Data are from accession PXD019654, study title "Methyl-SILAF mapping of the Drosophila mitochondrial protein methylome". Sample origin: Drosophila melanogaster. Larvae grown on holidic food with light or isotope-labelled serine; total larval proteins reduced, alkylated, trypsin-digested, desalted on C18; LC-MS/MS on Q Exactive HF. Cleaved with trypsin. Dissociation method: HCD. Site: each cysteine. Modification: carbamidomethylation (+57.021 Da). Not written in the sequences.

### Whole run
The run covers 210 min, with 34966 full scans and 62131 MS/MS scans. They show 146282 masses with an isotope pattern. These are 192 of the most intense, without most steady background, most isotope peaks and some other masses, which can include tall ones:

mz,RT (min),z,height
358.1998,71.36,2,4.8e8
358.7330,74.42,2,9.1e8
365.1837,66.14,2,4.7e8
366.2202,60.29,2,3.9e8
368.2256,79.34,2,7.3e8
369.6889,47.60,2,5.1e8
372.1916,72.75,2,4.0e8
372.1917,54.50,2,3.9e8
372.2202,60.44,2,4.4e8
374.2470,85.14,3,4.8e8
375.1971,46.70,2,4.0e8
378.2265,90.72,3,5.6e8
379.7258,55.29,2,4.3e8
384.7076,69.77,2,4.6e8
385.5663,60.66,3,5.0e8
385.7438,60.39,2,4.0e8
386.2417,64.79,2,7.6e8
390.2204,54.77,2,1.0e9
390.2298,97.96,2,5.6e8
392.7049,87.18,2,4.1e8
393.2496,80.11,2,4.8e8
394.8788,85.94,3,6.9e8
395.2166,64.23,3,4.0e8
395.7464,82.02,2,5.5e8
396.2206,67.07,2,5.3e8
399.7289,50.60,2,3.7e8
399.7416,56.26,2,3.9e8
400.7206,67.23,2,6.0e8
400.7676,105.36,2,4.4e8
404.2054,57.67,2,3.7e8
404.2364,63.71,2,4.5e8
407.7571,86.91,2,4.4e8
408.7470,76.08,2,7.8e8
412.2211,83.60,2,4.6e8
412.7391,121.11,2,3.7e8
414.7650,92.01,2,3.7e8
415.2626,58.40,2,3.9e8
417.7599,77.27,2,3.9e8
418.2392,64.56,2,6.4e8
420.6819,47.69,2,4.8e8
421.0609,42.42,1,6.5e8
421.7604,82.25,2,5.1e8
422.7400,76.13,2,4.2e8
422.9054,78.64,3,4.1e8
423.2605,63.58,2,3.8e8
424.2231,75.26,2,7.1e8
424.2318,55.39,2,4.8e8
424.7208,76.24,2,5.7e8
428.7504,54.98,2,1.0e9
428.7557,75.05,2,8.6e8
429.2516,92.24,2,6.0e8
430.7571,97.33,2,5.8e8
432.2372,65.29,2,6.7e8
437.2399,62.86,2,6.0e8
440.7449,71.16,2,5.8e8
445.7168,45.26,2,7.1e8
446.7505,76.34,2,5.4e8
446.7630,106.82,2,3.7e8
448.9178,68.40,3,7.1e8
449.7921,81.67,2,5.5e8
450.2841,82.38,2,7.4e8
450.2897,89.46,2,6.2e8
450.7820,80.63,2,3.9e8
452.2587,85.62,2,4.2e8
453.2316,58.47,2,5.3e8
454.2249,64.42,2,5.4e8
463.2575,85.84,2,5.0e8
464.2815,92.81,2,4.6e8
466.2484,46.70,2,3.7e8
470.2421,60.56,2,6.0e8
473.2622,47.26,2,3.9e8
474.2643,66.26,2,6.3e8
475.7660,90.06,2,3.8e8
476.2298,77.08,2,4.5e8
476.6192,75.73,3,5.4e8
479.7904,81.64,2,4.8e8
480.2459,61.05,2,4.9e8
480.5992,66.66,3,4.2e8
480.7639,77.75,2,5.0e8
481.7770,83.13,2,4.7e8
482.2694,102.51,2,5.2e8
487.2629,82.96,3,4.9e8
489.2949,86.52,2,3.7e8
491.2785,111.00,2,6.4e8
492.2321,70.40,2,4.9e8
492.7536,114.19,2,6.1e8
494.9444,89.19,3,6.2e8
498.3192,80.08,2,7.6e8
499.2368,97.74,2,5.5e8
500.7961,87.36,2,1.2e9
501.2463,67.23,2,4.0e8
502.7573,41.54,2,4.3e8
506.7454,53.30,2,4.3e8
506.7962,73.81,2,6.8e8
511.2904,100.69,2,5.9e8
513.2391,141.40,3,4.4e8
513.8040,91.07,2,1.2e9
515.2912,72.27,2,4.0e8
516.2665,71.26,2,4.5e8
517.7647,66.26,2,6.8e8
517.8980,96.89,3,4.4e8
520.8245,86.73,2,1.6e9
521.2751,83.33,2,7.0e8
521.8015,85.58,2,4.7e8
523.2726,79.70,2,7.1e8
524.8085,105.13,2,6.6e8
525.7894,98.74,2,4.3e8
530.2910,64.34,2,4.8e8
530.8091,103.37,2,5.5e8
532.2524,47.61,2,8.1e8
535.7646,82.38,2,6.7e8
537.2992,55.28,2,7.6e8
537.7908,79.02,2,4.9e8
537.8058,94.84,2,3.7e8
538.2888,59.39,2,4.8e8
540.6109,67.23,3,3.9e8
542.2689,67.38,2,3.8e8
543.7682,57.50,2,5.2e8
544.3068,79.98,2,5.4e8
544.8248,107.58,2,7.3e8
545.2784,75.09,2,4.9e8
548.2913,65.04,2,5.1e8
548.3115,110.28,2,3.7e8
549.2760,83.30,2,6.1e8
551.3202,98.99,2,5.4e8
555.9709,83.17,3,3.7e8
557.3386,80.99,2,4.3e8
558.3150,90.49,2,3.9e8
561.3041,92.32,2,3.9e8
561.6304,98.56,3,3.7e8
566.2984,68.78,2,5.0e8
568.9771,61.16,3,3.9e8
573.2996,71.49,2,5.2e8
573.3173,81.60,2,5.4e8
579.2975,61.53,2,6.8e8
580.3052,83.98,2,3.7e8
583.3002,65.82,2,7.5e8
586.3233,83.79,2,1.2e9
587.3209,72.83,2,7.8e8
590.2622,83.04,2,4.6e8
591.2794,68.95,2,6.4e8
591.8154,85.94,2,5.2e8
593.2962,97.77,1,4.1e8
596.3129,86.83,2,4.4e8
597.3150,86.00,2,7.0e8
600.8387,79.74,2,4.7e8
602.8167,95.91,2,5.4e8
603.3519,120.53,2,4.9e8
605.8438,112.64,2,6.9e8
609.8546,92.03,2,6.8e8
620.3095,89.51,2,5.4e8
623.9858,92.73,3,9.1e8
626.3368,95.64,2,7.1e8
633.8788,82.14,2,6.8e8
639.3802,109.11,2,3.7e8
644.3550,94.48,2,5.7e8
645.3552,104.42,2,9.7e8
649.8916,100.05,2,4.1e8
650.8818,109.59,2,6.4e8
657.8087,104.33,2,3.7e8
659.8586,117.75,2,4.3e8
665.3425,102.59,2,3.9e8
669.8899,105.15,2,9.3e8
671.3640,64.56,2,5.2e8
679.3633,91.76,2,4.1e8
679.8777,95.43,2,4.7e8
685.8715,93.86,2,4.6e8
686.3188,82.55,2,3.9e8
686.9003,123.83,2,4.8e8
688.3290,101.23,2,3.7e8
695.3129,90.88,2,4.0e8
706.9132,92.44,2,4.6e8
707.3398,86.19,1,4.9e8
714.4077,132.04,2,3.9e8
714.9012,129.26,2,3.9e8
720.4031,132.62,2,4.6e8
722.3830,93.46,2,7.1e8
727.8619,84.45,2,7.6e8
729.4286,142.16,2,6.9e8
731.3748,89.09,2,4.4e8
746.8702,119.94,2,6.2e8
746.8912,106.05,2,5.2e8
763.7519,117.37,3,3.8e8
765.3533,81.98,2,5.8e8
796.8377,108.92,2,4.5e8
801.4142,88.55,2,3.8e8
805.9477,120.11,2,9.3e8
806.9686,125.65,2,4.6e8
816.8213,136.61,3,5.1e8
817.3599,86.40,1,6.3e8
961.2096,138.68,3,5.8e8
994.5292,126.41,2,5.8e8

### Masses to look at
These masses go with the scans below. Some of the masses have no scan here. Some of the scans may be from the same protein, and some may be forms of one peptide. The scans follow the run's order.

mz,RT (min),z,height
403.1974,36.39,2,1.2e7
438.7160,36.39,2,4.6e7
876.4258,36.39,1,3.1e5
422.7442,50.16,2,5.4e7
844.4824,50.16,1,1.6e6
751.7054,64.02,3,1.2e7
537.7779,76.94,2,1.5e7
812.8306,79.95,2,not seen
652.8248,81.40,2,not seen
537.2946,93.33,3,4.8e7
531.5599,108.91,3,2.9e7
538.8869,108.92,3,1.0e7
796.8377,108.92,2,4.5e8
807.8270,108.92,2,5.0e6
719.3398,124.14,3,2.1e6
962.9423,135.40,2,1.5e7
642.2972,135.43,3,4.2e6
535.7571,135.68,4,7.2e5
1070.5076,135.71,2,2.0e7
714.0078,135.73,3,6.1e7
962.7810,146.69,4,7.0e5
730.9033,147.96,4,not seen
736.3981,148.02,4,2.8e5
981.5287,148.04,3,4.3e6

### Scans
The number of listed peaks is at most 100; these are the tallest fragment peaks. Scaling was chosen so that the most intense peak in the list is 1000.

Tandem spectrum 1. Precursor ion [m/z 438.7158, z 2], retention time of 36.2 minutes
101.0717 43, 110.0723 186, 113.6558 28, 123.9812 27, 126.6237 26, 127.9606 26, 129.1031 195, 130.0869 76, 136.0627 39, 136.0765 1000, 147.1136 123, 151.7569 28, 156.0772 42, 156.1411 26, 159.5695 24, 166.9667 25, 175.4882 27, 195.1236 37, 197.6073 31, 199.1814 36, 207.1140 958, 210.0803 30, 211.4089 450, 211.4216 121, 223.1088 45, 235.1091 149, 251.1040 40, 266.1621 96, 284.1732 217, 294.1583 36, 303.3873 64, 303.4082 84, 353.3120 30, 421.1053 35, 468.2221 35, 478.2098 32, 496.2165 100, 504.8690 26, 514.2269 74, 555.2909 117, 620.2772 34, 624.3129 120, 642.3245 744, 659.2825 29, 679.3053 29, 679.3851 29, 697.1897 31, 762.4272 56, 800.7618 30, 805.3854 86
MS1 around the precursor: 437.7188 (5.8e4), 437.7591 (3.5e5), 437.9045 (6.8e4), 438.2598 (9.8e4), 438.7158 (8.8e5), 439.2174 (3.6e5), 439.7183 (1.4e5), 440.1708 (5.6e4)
Ion assignments: [(110.0723, "Imm-H"), (129.1031, "y1-H2O"), (130.0869, "y1-NH3"), (136.0765, "Imm-Y"), (147.1136, "y1"), (207.1140, "a2"), (223.1088, "int. YS-CO"), (235.1091, "b2"), (251.1040, "int. YS"), (266.1621, "y2-H2O"), (284.1732, "y2"), (294.1583, "int. GVH"), (555.2909, "y5"), (624.3129, "y6-H2O"), (642.3245, "y6"), (805.3854, "y7")]
Match: AYSDGVHK (near certain)
From: Probable citrate synthase, mitochondrial (Cs1, Q9W401)

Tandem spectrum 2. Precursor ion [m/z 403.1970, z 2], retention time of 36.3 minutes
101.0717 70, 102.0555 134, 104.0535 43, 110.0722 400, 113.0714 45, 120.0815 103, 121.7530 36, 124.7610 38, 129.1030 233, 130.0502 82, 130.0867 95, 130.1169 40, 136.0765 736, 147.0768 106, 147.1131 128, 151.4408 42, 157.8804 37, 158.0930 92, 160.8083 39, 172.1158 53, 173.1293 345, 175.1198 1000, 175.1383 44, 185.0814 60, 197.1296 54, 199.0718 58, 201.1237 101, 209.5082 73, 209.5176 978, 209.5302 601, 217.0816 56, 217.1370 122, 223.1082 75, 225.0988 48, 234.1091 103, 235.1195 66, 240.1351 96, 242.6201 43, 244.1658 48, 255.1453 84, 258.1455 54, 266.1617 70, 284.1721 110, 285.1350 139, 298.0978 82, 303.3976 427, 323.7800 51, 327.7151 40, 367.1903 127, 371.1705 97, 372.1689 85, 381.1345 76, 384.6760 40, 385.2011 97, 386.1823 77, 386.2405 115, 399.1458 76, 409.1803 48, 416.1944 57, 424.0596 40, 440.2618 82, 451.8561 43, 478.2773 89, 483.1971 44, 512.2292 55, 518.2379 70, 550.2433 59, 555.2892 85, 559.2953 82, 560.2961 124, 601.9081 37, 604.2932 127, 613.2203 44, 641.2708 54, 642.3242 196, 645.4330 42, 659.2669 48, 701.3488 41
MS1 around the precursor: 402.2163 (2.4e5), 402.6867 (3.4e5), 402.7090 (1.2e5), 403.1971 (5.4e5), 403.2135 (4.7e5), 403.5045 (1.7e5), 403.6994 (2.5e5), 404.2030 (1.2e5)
Compared with scan 1, this peptide measures about 71.04 Da lighter. The two peak together, so the shorter may have broken off the longer in the ion source. Recurring here: that scan's y1, y2, y5 and y6.
Ion assignments: [(110.0722, "Imm-H"), (129.1030, "y1-H2O"), (130.0867, "y1-NH3"), (136.0765, "Imm-Y"), (147.1131, "y1"), (223.1082, "a2"), (266.1617, "y2-H2O"), (284.1721, "y2"), (409.1803, "int. DGVH"), (440.2618, "y4"), (555.2892, "y5"), (641.2708, "b6-H2O"), (642.3242, "y6")]
Match: YSDGVHK (very likely)
From: Probable citrate synthase, mitochondrial (Cs1, Q9W401)

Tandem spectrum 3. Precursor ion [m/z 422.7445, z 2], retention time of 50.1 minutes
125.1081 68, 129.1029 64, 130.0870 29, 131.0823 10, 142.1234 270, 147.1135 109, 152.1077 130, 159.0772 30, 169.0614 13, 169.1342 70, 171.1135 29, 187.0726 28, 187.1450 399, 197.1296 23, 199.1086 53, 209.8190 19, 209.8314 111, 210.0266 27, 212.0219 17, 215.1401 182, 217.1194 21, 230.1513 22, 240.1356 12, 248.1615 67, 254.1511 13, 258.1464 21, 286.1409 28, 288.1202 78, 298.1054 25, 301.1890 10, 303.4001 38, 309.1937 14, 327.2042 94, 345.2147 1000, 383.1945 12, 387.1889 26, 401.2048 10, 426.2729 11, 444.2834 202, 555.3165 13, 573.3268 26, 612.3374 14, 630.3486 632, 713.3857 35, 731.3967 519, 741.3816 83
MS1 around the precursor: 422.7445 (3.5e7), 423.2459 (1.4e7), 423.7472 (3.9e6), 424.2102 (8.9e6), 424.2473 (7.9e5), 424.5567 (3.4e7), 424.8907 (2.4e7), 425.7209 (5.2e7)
Ion assignments: [(129.1029, "y1-H2O"), (130.0870, "y1-NH3"), (131.0823, "int. TG-CO"), (147.1135, "y1"), (159.0772, "int. TG"), (169.0614, "int. GE-H2O"), (171.1135, "int. PT-CO"), (187.0726, "int. GE"), (187.1450, "a2"), (197.1296, "b2-H2O"), (199.1086, "int. PT"), (215.1401, "b2"), (230.1513, "y2-H2O"), (248.1615, "y2"), (254.1511, "b3-H2O"), (286.1409, "int. GEV"), (288.1202, "int. TGE"), (327.2042, "y3-H2O"), (345.2147, "y3"), (383.1945, "b4-H2O"), (387.1889, "int. TGEV"), (401.2048, "b4"), (426.2729, "y4-H2O"), (444.2834, "y4"), (555.3165, "y5-H2O"), (573.3268, "y5"), (612.3374, "y6-H2O"), (630.3486, "y6"), (713.3857, "y7-H2O"), (731.3967, "y7")]
Match: LTGEVPTK (near certain)
From: Probable citrate synthase, mitochondrial (Cs1, Q9W401)

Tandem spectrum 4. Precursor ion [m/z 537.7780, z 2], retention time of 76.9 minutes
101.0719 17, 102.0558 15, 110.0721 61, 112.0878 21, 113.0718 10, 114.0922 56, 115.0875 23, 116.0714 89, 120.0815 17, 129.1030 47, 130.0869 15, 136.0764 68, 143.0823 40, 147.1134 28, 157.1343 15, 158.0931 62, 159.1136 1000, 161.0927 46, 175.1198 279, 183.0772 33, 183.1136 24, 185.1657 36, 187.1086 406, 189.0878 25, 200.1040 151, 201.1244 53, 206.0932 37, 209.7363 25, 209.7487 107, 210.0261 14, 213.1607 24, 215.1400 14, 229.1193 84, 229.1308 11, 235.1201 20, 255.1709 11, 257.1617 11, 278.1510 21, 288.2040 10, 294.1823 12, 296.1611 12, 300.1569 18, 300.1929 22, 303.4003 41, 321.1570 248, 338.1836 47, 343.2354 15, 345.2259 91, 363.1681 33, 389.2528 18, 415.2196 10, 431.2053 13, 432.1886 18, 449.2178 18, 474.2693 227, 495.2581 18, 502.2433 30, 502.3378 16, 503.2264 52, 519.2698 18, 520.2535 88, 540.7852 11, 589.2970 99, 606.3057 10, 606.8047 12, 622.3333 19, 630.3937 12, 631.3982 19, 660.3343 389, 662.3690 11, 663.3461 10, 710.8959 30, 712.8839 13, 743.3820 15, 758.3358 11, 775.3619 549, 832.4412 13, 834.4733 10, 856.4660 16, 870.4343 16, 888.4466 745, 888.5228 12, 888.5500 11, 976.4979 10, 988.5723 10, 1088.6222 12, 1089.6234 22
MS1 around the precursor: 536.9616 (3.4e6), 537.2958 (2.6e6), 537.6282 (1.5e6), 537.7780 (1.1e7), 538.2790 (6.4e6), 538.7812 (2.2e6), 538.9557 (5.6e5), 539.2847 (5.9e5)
Ion assignments: [(102.0558, "Imm-E"), (112.0878, "Imm-R-NH3"), (158.0931, "y1-NH3"), (159.1136, "a2"), (175.1198, "y1"), (185.1657, "int. VL-CO"), (187.1086, "b2"), (201.1244, "int. LD-CO"), (213.1607, "int. VL"), (229.1193, "int. LD"), (288.2040, "y2"), (300.1569, "int. LDA"), (300.1929, "b3"), (345.2259, "y3"), (415.2196, "b4"), (474.2693, "y4"), (589.2970, "y5"), (660.3343, "y6"), (758.3358, "y7-NH3"), (775.3619, "y7"), (870.4343, "y8-H2O"), (888.4466, "y8")]
Match: SVLDADEGIR (near certain)
From: Probable citrate synthase, mitochondrial (Cs1, Q9W401)

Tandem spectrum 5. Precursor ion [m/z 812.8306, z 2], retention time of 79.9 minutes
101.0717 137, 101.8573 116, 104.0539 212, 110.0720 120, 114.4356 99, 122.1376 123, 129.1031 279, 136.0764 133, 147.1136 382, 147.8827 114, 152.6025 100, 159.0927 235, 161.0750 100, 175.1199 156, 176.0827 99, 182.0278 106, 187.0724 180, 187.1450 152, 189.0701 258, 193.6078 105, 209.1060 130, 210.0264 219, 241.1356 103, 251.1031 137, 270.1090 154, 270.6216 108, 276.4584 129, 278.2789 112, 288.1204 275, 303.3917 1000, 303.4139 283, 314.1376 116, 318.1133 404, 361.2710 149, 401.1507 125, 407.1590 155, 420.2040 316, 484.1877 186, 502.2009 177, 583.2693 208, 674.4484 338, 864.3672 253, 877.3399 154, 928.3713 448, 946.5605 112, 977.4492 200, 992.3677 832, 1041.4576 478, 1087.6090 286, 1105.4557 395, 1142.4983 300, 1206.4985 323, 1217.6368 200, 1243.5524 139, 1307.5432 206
Ion assignments: [(104.0539, "Imm-M"), (136.0764, "Imm-Y"), (161.0750, "a2"), (175.1199, "y1"), (189.0701, "b2"), (270.1090, "int. GET-H2O"), (288.1204, "int. GET"), (318.1133, "b3"), (401.1507, "b4-H2O"), (420.2040, "y4"), (502.2009, "b5-H2O"), (583.2693, "y5"), (877.3399, "y7"), (928.3713, "y8-CH4SO"), (992.3677, "y8"), (1041.4576, "y9-CH4SO"), (1105.4557, "y9"), (1142.4983, "y10-CH4SO"), (1206.4985, "y10"), (1243.5524, "y11-CH4SO"), (1307.5432, "y11")]
Match: MGETTIDM(ox)M(ox)YGGMR (near certain)
From: Probable citrate synthase, mitochondrial (Cs1, Q9W401)

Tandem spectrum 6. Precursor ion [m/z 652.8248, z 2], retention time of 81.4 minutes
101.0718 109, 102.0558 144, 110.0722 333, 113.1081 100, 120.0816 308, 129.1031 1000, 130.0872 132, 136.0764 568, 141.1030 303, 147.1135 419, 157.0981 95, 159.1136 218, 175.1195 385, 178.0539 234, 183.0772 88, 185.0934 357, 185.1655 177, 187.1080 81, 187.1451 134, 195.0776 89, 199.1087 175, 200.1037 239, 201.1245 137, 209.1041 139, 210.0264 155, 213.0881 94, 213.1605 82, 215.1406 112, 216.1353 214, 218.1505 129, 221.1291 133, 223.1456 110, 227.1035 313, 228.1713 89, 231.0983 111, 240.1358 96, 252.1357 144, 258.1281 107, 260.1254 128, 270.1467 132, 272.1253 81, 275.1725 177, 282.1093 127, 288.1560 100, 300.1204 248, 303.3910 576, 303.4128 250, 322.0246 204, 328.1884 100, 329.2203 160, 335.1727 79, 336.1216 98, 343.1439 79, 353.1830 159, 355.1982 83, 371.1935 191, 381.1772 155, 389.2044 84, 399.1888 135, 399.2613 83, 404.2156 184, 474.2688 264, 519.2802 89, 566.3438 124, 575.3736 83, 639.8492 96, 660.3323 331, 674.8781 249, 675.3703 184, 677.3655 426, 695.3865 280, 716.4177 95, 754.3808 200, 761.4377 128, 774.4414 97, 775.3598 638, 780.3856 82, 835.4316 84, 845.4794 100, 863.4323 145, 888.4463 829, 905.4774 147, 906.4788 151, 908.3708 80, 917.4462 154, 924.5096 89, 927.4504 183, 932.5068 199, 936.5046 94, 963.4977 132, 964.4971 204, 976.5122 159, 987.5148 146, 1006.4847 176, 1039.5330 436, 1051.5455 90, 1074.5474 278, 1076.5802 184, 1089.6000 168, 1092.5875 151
Compared with scan 4, the neutral mass is about 230.09 Da heavier. Shared peaks include scan 4's y1, y4, y6, y7 and y8.
Ion assignments: [(102.0558, "a1"), (175.1195, "y1"), (213.0881, "b2-H2O"), (231.0983, "b2"), (300.1204, "b3-H2O"), (399.1888, "b4-H2O"), (474.2688, "y4"), (660.3323, "y6"), (775.3598, "y7"), (888.4463, "y8"), (987.5148, "y9"), (1074.5474, "y10")]
Match: ETSVLDADEGIR (near certain)
From: Probable citrate synthase, mitochondrial (Cs1, Q9W401)

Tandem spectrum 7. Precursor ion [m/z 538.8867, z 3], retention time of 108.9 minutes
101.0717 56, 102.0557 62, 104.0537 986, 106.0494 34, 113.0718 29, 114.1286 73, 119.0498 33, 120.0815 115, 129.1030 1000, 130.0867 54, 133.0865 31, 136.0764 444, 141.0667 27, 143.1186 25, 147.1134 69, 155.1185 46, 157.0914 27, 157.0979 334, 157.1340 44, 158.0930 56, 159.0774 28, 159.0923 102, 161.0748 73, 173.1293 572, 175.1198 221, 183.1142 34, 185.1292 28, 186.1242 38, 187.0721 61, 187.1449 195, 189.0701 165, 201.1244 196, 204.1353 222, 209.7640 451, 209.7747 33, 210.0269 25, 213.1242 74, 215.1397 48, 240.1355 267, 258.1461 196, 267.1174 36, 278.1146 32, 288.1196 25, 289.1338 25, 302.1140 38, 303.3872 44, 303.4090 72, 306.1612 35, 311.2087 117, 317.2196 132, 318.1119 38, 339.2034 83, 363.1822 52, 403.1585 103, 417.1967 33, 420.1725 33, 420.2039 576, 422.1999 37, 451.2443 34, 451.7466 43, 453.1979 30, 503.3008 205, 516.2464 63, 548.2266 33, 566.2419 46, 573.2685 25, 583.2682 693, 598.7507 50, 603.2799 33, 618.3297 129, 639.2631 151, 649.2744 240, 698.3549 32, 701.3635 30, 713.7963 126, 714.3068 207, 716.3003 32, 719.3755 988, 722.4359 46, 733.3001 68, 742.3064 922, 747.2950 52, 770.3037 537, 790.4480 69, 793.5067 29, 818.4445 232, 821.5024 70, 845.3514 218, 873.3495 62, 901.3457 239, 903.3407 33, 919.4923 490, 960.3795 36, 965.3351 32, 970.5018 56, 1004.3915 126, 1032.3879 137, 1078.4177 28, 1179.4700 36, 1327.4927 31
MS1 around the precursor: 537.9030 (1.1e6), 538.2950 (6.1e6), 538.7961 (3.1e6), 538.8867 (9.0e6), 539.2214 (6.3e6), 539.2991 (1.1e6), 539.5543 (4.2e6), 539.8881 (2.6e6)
Against scan 5, the neutral mass is about 10.01 Da lighter. The peaks in common include that scan's b2, b3, y1, y4 and y5.
Ion assignments: [(102.0557, "Imm-E"), (104.0537, "Imm-M"), (136.0764, "Imm-Y"), (158.0930, "y1-NH3"), (159.0774, "int. GE-CO"), (161.0748, "a2"), (175.1198, "y1"), (187.0721, "int. GE"), (187.1449, "int. TI-CO"), (189.0701, "b2"), (215.1397, "int. TI"), (278.1146, "int. YGG"), (288.1196, "int. GET"), (289.1338, "y2-NH3"), (306.1612, "y2"), (318.1119, "b3"), (363.1822, "y3"), (420.2039, "y4"), (453.1979, "int. TTID(na)"), (548.2266, "y9^2"), (566.2419, "y5-NH3"), (583.2682, "y5"), (598.7507, "y10^2"), (649.2744, "y11^2"), (713.7963, "y12^2"), (714.3068, "y6"), (733.3001, "y13-H2O^2"), (742.3064, "y13^2"), (770.3037, "b7"), (845.3514, "y7"), (873.3495, "a8"), (901.3457, "b8"), (965.3351, "y8-NH3"), (1004.3915, "a9"), (1032.3879, "b9"), (1078.4177, "y9-NH3"), (1179.4700, "y10-NH3")]
Match: MGETTIDMMYGGMR + a sodium ion in place of a proton (+21.982 Da) (site open) (very likely)
From: Probable citrate synthase, mitochondrial (Cs1, Q9W401)

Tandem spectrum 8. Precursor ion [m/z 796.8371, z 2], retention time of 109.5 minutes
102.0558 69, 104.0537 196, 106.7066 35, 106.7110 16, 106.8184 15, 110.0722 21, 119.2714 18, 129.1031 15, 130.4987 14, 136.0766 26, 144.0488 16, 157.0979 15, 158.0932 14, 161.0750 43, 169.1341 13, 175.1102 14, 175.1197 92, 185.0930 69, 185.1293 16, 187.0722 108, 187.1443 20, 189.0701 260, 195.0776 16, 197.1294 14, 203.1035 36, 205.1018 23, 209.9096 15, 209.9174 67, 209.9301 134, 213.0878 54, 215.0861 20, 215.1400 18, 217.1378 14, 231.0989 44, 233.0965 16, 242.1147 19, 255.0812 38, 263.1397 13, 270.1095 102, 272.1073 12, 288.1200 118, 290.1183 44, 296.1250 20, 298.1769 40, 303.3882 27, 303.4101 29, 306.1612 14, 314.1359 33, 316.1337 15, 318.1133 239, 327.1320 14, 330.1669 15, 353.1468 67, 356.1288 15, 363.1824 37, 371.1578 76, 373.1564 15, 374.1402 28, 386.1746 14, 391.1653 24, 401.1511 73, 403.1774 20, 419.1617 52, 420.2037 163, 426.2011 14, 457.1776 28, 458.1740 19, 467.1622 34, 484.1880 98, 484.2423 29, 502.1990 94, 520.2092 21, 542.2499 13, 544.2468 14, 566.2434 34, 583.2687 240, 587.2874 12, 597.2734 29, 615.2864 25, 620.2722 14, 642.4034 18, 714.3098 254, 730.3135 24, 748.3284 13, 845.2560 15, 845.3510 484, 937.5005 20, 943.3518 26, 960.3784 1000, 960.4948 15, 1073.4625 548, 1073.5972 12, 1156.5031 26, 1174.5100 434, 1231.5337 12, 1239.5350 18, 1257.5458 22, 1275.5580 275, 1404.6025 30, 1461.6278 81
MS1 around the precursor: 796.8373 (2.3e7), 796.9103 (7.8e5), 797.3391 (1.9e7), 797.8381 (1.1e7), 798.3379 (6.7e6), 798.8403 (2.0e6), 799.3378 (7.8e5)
Relative to scan 7, the neutral mass is about 21.98 Da lighter. The peaks in common include that scan's b3, y1, y2, y3, y4, y5, y6 and y7. Moved by the same mass: scan 7's b7 to 748.3284.
Ion assignments: [(102.0558, "Imm-E"), (104.0537, "Imm-M"), (136.0766, "Imm-Y"), (158.0932, "y1-NH3"), (161.0750, "a2"), (175.1102, "int. TT-CO"), (175.1197, "y1"), (185.0930, "int. TT-H2O"), (187.0722, "int. GE"), (187.1443, "int. TI-CO"), (189.0701, "b2"), (197.1294, "int. TI-H2O"), (203.1035, "int. TT"), (213.0878, "int. ET-H2O"), (215.1400, "int. TI"), (231.0989, "int. ET"), (270.1095, "int. GET-H2O"), (288.1200, "int. GET"), (290.1183, "a3"), (306.1612, "y2"), (318.1133, "b3"), (330.1669, "int. TID"), (363.1824, "y3"), (391.1653, "a4"), (401.1511, "b4-H2O"), (403.1774, "y4-NH3"), (419.1617, "b4"), (420.2037, "y4"), (502.1990, "b5-H2O"), (520.2092, "b5"), (566.2434, "y5-NH3"), (583.2687, "y5"), (615.2864, "b6-H2O"), (714.3098, "y6"), (730.3135, "b7-H2O"), (748.3284, "b7"), (845.3510, "y7"), (943.3518, "y8-NH3"), (960.3784, "y8"), (1073.4625, "y9"), (1156.5031, "y10-H2O"), (1174.5100, "y10"), (1257.5458, "y11-H2O"), (1275.5580, "y11"), (1404.6025, "y12"), (1461.6278, "y13")]
Match: MGETTIDMMYGGMR (near certain)
From: Probable citrate synthase, mitochondrial (Cs1, Q9W401)

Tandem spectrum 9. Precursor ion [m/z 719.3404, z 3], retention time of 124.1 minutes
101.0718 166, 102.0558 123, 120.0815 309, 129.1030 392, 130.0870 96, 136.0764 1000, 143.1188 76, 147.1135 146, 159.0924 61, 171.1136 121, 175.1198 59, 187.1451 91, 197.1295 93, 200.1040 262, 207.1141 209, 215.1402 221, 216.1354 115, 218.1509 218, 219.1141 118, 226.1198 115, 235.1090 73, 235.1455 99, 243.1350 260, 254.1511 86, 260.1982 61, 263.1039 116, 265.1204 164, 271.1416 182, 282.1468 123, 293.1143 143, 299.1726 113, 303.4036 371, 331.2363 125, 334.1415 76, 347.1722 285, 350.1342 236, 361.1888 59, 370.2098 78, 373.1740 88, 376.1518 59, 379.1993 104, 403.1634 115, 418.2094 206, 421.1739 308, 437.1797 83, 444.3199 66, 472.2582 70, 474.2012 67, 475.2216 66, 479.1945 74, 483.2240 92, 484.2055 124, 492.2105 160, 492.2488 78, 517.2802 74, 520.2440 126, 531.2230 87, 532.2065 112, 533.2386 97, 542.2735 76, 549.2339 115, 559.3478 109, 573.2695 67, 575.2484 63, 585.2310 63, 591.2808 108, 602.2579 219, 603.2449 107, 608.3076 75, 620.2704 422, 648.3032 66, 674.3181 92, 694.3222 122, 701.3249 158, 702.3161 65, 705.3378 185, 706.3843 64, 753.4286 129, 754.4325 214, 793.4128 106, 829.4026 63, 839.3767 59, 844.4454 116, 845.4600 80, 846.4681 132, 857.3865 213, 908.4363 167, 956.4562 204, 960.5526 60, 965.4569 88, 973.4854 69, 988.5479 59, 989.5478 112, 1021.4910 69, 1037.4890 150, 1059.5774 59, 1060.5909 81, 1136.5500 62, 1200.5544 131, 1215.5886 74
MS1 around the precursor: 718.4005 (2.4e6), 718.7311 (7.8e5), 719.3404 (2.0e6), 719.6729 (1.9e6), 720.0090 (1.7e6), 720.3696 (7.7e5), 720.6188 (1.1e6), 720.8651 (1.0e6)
Ion assignments: [(102.0558, "Imm-E"), (129.1030, "y1-H2O"), (130.0870, "y1-NH3"), (136.0764, "Imm-Y"), (147.1135, "y1"), (159.0924, "Imm-W"), (216.1354, "b2"), (218.1509, "y2"), (331.2363, "y3"), (361.1888, "b3-H2O"), (379.1993, "b3"), (444.3199, "y4"), (479.1945, "int. YWE"), (559.3478, "y5"), (694.3222, "b5"), (706.3843, "y6"), (793.4128, "y7"), (839.3767, "b6-H2O"), (844.4454, "y8-CH4SO"), (857.3865, "b6"), (908.4363, "y8"), (956.4562, "b7"), (973.4854, "y9-CH4SO"), (1037.4890, "y9"), (1136.5500, "y10-CH4SO"), (1200.5544, "y10")]
Match: SKYWEYVYEDSM(ox)DLIAK (near certain)
From: Probable citrate synthase, mitochondrial (Cs1, Q9W401)

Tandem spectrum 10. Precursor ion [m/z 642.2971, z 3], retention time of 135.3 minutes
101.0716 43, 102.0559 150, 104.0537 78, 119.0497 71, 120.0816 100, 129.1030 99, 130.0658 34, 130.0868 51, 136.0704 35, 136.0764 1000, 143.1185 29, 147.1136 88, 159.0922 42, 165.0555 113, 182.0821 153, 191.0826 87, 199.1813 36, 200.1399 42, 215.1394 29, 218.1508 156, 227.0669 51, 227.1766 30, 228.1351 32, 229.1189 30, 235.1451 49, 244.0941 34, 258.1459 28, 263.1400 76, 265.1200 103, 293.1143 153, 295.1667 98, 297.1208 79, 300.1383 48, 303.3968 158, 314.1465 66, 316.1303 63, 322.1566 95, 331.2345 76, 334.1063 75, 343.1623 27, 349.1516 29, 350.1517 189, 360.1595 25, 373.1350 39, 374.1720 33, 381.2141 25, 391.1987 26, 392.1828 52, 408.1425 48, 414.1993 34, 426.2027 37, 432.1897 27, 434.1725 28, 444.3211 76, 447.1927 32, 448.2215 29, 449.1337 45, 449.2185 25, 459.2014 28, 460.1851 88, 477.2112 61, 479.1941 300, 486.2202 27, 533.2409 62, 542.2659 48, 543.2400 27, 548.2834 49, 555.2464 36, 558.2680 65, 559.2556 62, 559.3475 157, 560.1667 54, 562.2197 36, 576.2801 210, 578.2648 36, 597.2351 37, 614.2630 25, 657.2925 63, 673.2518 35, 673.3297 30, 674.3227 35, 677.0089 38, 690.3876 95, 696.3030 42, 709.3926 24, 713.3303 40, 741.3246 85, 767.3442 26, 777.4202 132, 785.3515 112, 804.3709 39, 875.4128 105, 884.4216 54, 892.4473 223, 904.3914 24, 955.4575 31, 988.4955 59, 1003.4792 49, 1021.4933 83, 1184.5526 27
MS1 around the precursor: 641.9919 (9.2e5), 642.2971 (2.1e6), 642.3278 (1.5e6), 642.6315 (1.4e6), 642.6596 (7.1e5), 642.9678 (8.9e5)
Against scan 9, this peptide measures about 231.13 Da lighter. The peaks in common include that scan's y1, y2, y3, y4 and y5.
Ion assignments: [(102.0559, "Imm-E"), (104.0537, "Imm-M"), (129.1030, "y1-H2O"), (130.0868, "y1-NH3"), (136.0764, "Imm-Y"), (147.1136, "y1"), (159.0922, "Imm-W"), (199.1813, "int. LI-CO"), (200.1399, "y2-H2O"), (218.1508, "y2"), (227.1766, "int. LI"), (229.1189, "int. DL"), (235.1451, "int. YV-CO"), (263.1400, "int. YV"), (265.1200, "int. EY-CO"), (293.1143, "int. EY"), (316.1303, "int. WE"), (322.1566, "a2"), (331.2345, "y3"), (334.1063, "int. DSM"), (350.1517, "b2"), (360.1595, "int. MDL"), (374.1720, "int. EYV-H2O"), (392.1828, "int. EYV"), (408.1425, "int. YED"), (426.2027, "int. YVY"), (444.3211, "y4"), (447.1927, "int. SMDL"), (449.1337, "int. DSMD"), (479.1941, "b3"), (555.2464, "int. EYVY"), (559.3475, "y5"), (578.2648, "int. WEYV"), (690.3876, "y6"), (713.3303, "a5"), (741.3246, "b5"), (777.4202, "y7"), (875.4128, "y8-NH3"), (892.4473, "y8"), (904.3914, "b6"), (1003.4792, "y9-H2O"), (1021.4933, "y9"), (1184.5526, "y10")]
Match: YWEYVYEDSMDLIAK (near certain)
From: Probable citrate synthase, mitochondrial (Cs1, Q9W401)

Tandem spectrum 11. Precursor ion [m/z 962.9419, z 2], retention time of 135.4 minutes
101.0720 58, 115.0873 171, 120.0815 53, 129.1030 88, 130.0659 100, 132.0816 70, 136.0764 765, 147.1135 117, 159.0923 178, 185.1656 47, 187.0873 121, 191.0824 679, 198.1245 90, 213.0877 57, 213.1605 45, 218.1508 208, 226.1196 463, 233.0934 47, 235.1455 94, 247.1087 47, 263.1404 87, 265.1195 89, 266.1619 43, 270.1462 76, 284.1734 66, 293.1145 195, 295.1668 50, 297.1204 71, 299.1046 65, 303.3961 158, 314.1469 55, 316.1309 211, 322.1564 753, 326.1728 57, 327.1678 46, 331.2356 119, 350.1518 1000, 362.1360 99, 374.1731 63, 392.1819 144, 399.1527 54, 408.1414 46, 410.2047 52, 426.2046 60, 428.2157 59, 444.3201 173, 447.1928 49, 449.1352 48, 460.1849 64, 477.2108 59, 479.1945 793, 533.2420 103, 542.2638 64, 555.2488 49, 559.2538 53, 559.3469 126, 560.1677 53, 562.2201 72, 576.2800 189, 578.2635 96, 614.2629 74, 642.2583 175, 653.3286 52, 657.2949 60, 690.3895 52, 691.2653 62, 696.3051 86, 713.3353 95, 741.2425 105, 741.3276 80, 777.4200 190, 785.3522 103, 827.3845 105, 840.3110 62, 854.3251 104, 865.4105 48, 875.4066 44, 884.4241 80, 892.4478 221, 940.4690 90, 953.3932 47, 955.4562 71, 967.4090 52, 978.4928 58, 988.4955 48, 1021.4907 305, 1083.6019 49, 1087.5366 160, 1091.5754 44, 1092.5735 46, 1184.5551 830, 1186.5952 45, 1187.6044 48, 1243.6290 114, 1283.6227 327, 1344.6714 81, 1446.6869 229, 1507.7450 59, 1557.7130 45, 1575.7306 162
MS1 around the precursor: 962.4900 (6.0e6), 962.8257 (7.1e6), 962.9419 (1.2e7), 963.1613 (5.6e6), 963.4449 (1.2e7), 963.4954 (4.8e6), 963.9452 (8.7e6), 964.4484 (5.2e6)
Same neutral mass as scan 10, in a different charge state and at about the same time. Shared peaks include that scan's y3, y4, y5, y6, y7, y8, y9 and y10.
Ion assignments: [(129.1030, "y1-H2O"), (136.0764, "Imm-Y"), (147.1135, "y1"), (159.0923, "Imm-W"), (218.1508, "y2"), (235.1455, "int. YV-CO"), (263.1404, "int. YV"), (265.1195, "int. EY-CO"), (293.1145, "int. EY"), (316.1309, "int. WE"), (322.1564, "a2"), (331.2356, "y3"), (350.1518, "b2"), (374.1731, "int. EYV-H2O"), (392.1819, "int. EYV"), (408.1414, "int. YED"), (426.2046, "int. YVY"), (444.3201, "y4"), (447.1928, "int. SMDL"), (449.1352, "int. DSMD"), (479.1945, "b3"), (555.2488, "int. EYVY"), (559.3469, "y5"), (578.2635, "int. WEYV"), (614.2629, "a4"), (642.2583, "b4"), (690.3895, "y6"), (713.3353, "a5"), (741.3276, "b5"), (777.4200, "y7"), (892.4478, "y8"), (1021.4907, "y9"), (1184.5551, "y10"), (1283.6227, "y11"), (1446.6869, "y12"), (1557.7130, "y13-H2O"), (1575.7306, "y13")]
Match: YWEYVYEDSMDLIAK (near certain)
From: Probable citrate synthase, mitochondrial (Cs1, Q9W401)

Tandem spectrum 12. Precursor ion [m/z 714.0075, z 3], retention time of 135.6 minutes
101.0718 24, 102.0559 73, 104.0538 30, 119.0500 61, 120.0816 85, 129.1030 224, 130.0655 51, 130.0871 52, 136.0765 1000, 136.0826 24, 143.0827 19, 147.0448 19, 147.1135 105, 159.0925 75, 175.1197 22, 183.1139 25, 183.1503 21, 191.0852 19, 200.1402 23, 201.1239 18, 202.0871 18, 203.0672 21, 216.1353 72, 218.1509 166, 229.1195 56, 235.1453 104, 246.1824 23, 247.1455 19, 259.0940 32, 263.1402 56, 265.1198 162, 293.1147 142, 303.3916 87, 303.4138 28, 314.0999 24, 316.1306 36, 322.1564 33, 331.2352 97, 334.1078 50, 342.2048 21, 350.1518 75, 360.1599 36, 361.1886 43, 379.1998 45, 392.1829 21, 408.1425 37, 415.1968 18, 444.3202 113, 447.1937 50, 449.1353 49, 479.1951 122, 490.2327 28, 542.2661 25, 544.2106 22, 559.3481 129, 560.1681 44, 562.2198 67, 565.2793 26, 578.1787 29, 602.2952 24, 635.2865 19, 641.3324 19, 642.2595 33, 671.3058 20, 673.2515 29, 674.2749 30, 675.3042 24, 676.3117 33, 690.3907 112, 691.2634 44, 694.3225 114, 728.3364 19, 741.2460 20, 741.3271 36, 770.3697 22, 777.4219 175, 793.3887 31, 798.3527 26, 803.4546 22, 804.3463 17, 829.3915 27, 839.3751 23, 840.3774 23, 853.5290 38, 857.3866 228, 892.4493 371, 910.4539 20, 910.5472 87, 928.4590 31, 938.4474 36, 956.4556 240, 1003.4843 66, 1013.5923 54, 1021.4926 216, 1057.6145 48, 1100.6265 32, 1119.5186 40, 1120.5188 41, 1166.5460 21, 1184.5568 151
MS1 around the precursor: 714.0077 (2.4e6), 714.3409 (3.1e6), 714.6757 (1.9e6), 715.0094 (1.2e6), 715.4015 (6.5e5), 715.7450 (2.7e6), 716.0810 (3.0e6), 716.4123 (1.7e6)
Compared with scan 9, this peptide measures about 16.00 Da lighter. The peaks in common include that scan's b5, b6, b7, y1, y2, y3, y4 and y5. Shifted by that mass: that scan's y6 to 690.3907, y7 to 777.4219, y8 to 892.4493, y9 to 1021.4926, y10 to 1184.5568.
Ion assignments: [(102.0559, "Imm-E"), (104.0538, "Imm-M"), (129.1030, "y1-H2O"), (130.0871, "y1-NH3"), (136.0765, "Imm-Y"), (147.1135, "y1"), (159.0925, "Imm-W"), (200.1402, "y2-H2O"), (201.1239, "y2-NH3"), (203.0672, "int. DS"), (216.1353, "b2"), (218.1509, "y2"), (229.1195, "int. DL"), (235.1453, "int. YV-CO"), (263.1402, "int. YV"), (265.1198, "int. EY-CO"), (293.1147, "int. EY"), (316.1306, "int. WE"), (322.1564, "int. YW-CO"), (331.2352, "y3"), (334.1078, "int. DSM"), (342.2048, "int. DLI"), (350.1518, "int. YW"), (360.1599, "int. MDL"), (361.1886, "b3-H2O"), (379.1998, "b3"), (392.1829, "int. EYV"), (408.1425, "int. YED"), (444.3202, "y4"), (447.1937, "int. SMDL"), (449.1353, "int. DSMD"), (479.1951, "int. YWE"), (559.3481, "y5"), (565.2793, "b4"), (642.2595, "int. YWEY"), (676.3117, "b5-H2O"), (690.3907, "y6"), (694.3225, "b5"), (777.4219, "y7"), (829.3915, "a6"), (839.3751, "b6-H2O"), (840.3774, "b6-H2O isotope"), (857.3866, "b6"), (892.4493, "y8"), (928.4590, "a7"), (938.4474, "b7-H2O"), (956.4556, "b7"), (1003.4843, "y9-H2O"), (1021.4926, "y9"), (1119.5186, "b8"), (1120.5188, "b8 isotope"), (1166.5460, "y10-H2O"), (1184.5568, "y10")]
Match: SKYWEYVYEDSMDLIAK (near certain)
From: Probable citrate synthase, mitochondrial (Cs1, Q9W401)

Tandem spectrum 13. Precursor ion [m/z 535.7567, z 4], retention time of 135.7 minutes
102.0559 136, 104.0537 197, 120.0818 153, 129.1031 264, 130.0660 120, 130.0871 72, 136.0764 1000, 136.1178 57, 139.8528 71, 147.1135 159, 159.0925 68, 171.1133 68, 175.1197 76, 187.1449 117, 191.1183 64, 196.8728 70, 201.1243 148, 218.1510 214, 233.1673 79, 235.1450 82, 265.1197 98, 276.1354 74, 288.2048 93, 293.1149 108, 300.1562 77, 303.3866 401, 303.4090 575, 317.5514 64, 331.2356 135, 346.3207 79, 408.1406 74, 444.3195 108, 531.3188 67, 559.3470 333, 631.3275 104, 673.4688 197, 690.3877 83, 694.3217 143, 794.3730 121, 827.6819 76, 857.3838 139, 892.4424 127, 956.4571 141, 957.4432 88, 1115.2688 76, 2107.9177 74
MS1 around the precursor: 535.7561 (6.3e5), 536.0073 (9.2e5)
The same neutral mass as scan 12, in a different charge state and at about the same time. The peaks in common include that scan's b7, y1, y2, y3, y4, y5, y6 and y8.
Ion assignments: [(102.0559, "Imm-E"), (104.0537, "Imm-M"), (129.1031, "y1-H2O"), (130.0871, "y1-NH3"), (136.0764, "Imm-Y"), (147.1135, "y1"), (159.0925, "Imm-W"), (201.1243, "y2-NH3"), (218.1510, "y2"), (265.1197, "int. EY-CO"), (293.1149, "int. EY"), (331.2356, "y3"), (408.1406, "int. YED"), (444.3195, "y4"), (559.3470, "y5"), (690.3877, "y6"), (694.3217, "b5"), (857.3838, "b6"), (892.4424, "y8"), (956.4571, "b7")]
Match: SKYWEYVYEDSMDLIAK (near certain)
From: Probable citrate synthase, mitochondrial (Cs1, Q9W401)

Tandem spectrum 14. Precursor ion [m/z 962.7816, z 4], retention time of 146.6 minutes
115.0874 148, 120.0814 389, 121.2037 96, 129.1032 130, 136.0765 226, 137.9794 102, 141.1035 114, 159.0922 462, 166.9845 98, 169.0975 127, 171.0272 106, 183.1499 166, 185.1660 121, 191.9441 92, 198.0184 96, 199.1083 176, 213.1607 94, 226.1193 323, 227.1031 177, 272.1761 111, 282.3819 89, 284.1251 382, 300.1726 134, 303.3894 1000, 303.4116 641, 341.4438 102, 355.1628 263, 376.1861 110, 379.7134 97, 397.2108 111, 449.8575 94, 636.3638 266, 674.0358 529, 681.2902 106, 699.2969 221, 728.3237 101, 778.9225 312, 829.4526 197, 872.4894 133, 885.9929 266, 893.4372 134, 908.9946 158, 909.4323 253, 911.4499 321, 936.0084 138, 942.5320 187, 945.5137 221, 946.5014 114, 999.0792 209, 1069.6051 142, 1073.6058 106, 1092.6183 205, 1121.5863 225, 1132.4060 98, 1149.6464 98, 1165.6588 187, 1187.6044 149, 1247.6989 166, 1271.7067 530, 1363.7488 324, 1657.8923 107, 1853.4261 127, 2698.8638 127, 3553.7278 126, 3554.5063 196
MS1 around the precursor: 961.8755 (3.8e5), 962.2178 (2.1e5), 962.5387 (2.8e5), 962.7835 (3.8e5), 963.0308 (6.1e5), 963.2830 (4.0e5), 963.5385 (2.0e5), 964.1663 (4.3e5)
Ion assignments: [(120.0814, "Imm-F"), (159.0922, "Imm-W"), (185.1660, "a2"), (213.1607, "b2"), (284.1251, "int. PEG"), (355.1628, "int. PAAD"), (397.2108, "int. LPEG"), (636.3638, "y11^2"), (778.9225, "y14^2"), (829.4526, "y15^2"), (885.9929, "y16^2"), (893.4372, "b10-H2O"), (911.4499, "b10"), (942.5320, "y17^2"), (945.5137, "y8"), (999.0792, "y18^2"), (1073.6058, "y9"), (1121.5863, "b12"), (1165.6588, "y20^2"), (1271.7067, "y11"), (1363.7488, "y24^2"), (1657.8923, "y15")]
Match: VLPAADGGTEPLPEGLFWLLLTGEVPTKSQVQQLSR as its M+1 isotope (very likely)
From: Probable citrate synthase, mitochondrial (Cs1, Q9W401)

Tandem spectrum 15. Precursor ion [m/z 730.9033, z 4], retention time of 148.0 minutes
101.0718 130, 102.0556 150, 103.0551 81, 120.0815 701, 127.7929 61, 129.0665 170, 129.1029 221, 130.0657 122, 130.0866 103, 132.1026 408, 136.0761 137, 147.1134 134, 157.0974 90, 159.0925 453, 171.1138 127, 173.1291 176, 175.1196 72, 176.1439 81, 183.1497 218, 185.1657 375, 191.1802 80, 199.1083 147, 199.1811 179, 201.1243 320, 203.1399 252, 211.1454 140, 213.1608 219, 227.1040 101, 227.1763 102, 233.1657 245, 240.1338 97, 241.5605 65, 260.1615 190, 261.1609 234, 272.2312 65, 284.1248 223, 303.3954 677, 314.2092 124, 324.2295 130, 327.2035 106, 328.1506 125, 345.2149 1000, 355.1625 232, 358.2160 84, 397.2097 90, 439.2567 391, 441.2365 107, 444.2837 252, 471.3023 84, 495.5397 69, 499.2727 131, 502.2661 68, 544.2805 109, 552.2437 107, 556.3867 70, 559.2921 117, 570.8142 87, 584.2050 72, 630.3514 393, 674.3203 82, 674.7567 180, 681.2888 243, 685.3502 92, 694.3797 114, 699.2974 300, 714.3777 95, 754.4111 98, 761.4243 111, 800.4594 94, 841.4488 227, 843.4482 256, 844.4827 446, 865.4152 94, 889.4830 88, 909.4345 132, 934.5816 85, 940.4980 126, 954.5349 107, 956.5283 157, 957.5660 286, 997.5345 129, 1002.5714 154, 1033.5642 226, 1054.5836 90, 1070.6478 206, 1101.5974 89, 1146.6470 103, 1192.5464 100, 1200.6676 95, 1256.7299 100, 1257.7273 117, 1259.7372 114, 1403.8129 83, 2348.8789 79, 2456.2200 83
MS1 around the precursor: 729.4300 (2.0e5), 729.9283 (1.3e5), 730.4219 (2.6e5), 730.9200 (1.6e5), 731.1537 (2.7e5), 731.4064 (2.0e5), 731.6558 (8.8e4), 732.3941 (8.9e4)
Compared with scan 3, the neutral mass is about 2076.11 Da heavier. Shared peaks include scan 3's y1, y3, y4 and y6.
Ion assignments: [(102.0556, "Imm-E"), (120.0815, "Imm-F"), (129.1029, "y1-H2O"), (130.0866, "y1-NH3"), (147.1134, "y1"), (159.0925, "Imm-W"), (185.1657, "a2"), (213.1608, "b2"), (240.1338, "int. PAA"), (284.1248, "int. PEG"), (327.2035, "y3-H2O"), (328.1506, "int. TEP"), (345.2149, "y3"), (355.1625, "int. PAAD"), (397.2097, "int. LPEG"), (441.2365, "int. TEPL"), (444.2837, "y4"), (544.2805, "int. PEGLF"), (630.3514, "y6"), (844.4827, "y8"), (957.5660, "y9"), (1070.6478, "y10"), (1256.7299, "y11"), (1257.7273, "y11 isotope")]
Match: VLPAADGGTEPLPEGLFWLLLTGEVPTK (very likely)
From: Probable citrate synthase, mitochondrial (Cs1, Q9W401)

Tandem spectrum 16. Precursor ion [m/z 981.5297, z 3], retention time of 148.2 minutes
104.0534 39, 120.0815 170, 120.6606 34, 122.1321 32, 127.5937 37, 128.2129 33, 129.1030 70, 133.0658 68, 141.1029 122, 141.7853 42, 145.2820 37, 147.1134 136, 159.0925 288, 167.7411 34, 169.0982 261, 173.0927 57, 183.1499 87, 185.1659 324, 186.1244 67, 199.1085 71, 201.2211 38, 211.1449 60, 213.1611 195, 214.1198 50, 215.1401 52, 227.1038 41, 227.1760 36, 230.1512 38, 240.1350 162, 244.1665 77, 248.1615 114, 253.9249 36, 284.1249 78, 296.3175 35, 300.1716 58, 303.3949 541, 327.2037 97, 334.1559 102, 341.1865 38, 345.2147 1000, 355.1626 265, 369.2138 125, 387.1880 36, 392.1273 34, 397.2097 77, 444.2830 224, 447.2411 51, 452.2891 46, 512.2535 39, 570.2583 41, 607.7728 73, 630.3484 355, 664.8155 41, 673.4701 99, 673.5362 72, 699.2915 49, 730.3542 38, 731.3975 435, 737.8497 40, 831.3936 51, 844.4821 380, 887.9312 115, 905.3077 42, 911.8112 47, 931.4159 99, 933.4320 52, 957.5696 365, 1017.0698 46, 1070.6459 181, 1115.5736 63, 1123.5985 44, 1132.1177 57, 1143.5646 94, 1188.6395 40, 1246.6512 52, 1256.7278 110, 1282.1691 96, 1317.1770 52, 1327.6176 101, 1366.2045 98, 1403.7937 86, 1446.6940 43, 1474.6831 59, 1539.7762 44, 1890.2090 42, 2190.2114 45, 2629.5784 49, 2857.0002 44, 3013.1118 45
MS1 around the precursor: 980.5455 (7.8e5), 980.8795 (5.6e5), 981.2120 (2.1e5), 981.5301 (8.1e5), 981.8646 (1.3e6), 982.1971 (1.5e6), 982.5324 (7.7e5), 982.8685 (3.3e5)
Relative to scan 15, this peptide measures about 21.98 Da heavier. Recurring here: that scan's y1, y3, y4, y6, y8, y9, y10 and y11.
Ion assignments: [(120.0815, "Imm-F"), (129.1030, "y1-H2O"), (141.1029, "int. PA-CO"), (147.1134, "y1"), (159.0925, "Imm-W"), (169.0982, "int. PA"), (183.1499, "int. LP-CO"), (185.1659, "a2"), (199.1085, "int. PT"), (211.1449, "int. LP"), (213.1611, "b2"), (215.1401, "int. LT"), (227.1038, "int. PE"), (227.1760, "int. LL"), (230.1512, "y2-H2O"), (240.1350, "int. PAA"), (248.1615, "y2"), (284.1249, "int. PEG"), (300.1716, "int. WL"), (327.2037, "y3-H2O"), (334.1559, "int. FW"), (345.2147, "y3"), (355.1626, "int. PAAD"), (387.1880, "int. TGEV"), (397.2097, "int. LPEG"), (444.2830, "y4"), (447.2411, "int. LFW"), (452.2891, "b5"), (630.3484, "y6"), (730.3542, "int. PEGLFW"), (731.3975, "y7"), (844.4821, "y8"), (933.4320, "b10"), (957.5696, "y9"), (1070.6459, "y10"), (1115.5736, "a12"), (1143.5646, "b12"), (1188.6395, "y22^2"), (1256.7278, "y11"), (1317.1770, "y25^2"), (1403.7937, "y12"), (1539.7762, "b16")]
Match: VLPAADGGTEPLPEGLFWLLLTGEVPTK + a sodium ion in place of a proton (+21.982 Da) (site open) (very likely)
From: Probable citrate synthase, mitochondrial (Cs1, Q9W401)

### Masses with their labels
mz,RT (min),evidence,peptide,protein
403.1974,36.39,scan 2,YSDGVHK,Cs1
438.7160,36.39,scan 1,AYSDGVHK,Cs1
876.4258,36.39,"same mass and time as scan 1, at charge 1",AYSDGVHK,Cs1
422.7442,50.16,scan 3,LTGEVPTK,Cs1
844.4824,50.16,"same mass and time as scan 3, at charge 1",LTGEVPTK,Cs1
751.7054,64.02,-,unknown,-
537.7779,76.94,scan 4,SVLDADEGIR,Cs1
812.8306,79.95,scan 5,MGETTIDM(ox)M(ox)YGGMR,Cs1
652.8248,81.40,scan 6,ETSVLDADEGIR,Cs1
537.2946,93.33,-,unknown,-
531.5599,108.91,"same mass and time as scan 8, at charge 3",MGETTIDMMYGGMR,Cs1
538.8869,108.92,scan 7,MGETTIDMMYGGMR + a sodium ion in place of a proton (+21.982 Da) (site open),Cs1
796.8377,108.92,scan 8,MGETTIDMMYGGMR,Cs1
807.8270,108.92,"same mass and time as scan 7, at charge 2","MGETTIDMMYGGMR, carrying a sodium ion in place of a proton (+21.982 Da) at an undetermined site",Cs1
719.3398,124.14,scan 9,SKYWEYVYEDSM(ox)DLIAK,Cs1
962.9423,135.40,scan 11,YWEYVYEDSMDLIAK,Cs1
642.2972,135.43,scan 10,YWEYVYEDSMDLIAK,Cs1
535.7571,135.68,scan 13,SKYWEYVYEDSMDLIAK,Cs1
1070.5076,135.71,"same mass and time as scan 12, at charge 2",SKYWEYVYEDSMDLIAK,Cs1
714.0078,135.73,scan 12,SKYWEYVYEDSMDLIAK,Cs1
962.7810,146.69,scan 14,VLPAADGGTEPLPEGLFWLLLTGEVPTKSQVQQLSR as its M+1 isotope,Cs1
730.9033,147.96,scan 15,VLPAADGGTEPLPEGLFWLLLTGEVPTK,Cs1
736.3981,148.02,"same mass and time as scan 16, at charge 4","VLPAADGGTEPLPEGLFWLLLTGEVPTK plus a sodium ion in place of a proton (+21.982 Da), site not determined",Cs1
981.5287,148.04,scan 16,"VLPAADGGTEPLPEGLFWLLLTGEVPTK plus a sodium ion in place of a proton (+21.982 Da), site not determined",Cs1

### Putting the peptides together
- Scans 1, 2, 3, 4, 5, 6, 7, 8, 9, 10, 11, 12, 13, 14, 15 and 16: 10 peptides of Probable citrate synthase, mitochondrial (Cs1, Q9W401). These scans cover residues 61-74, 82-93, 105-140 and 185-209 of its 464 residues.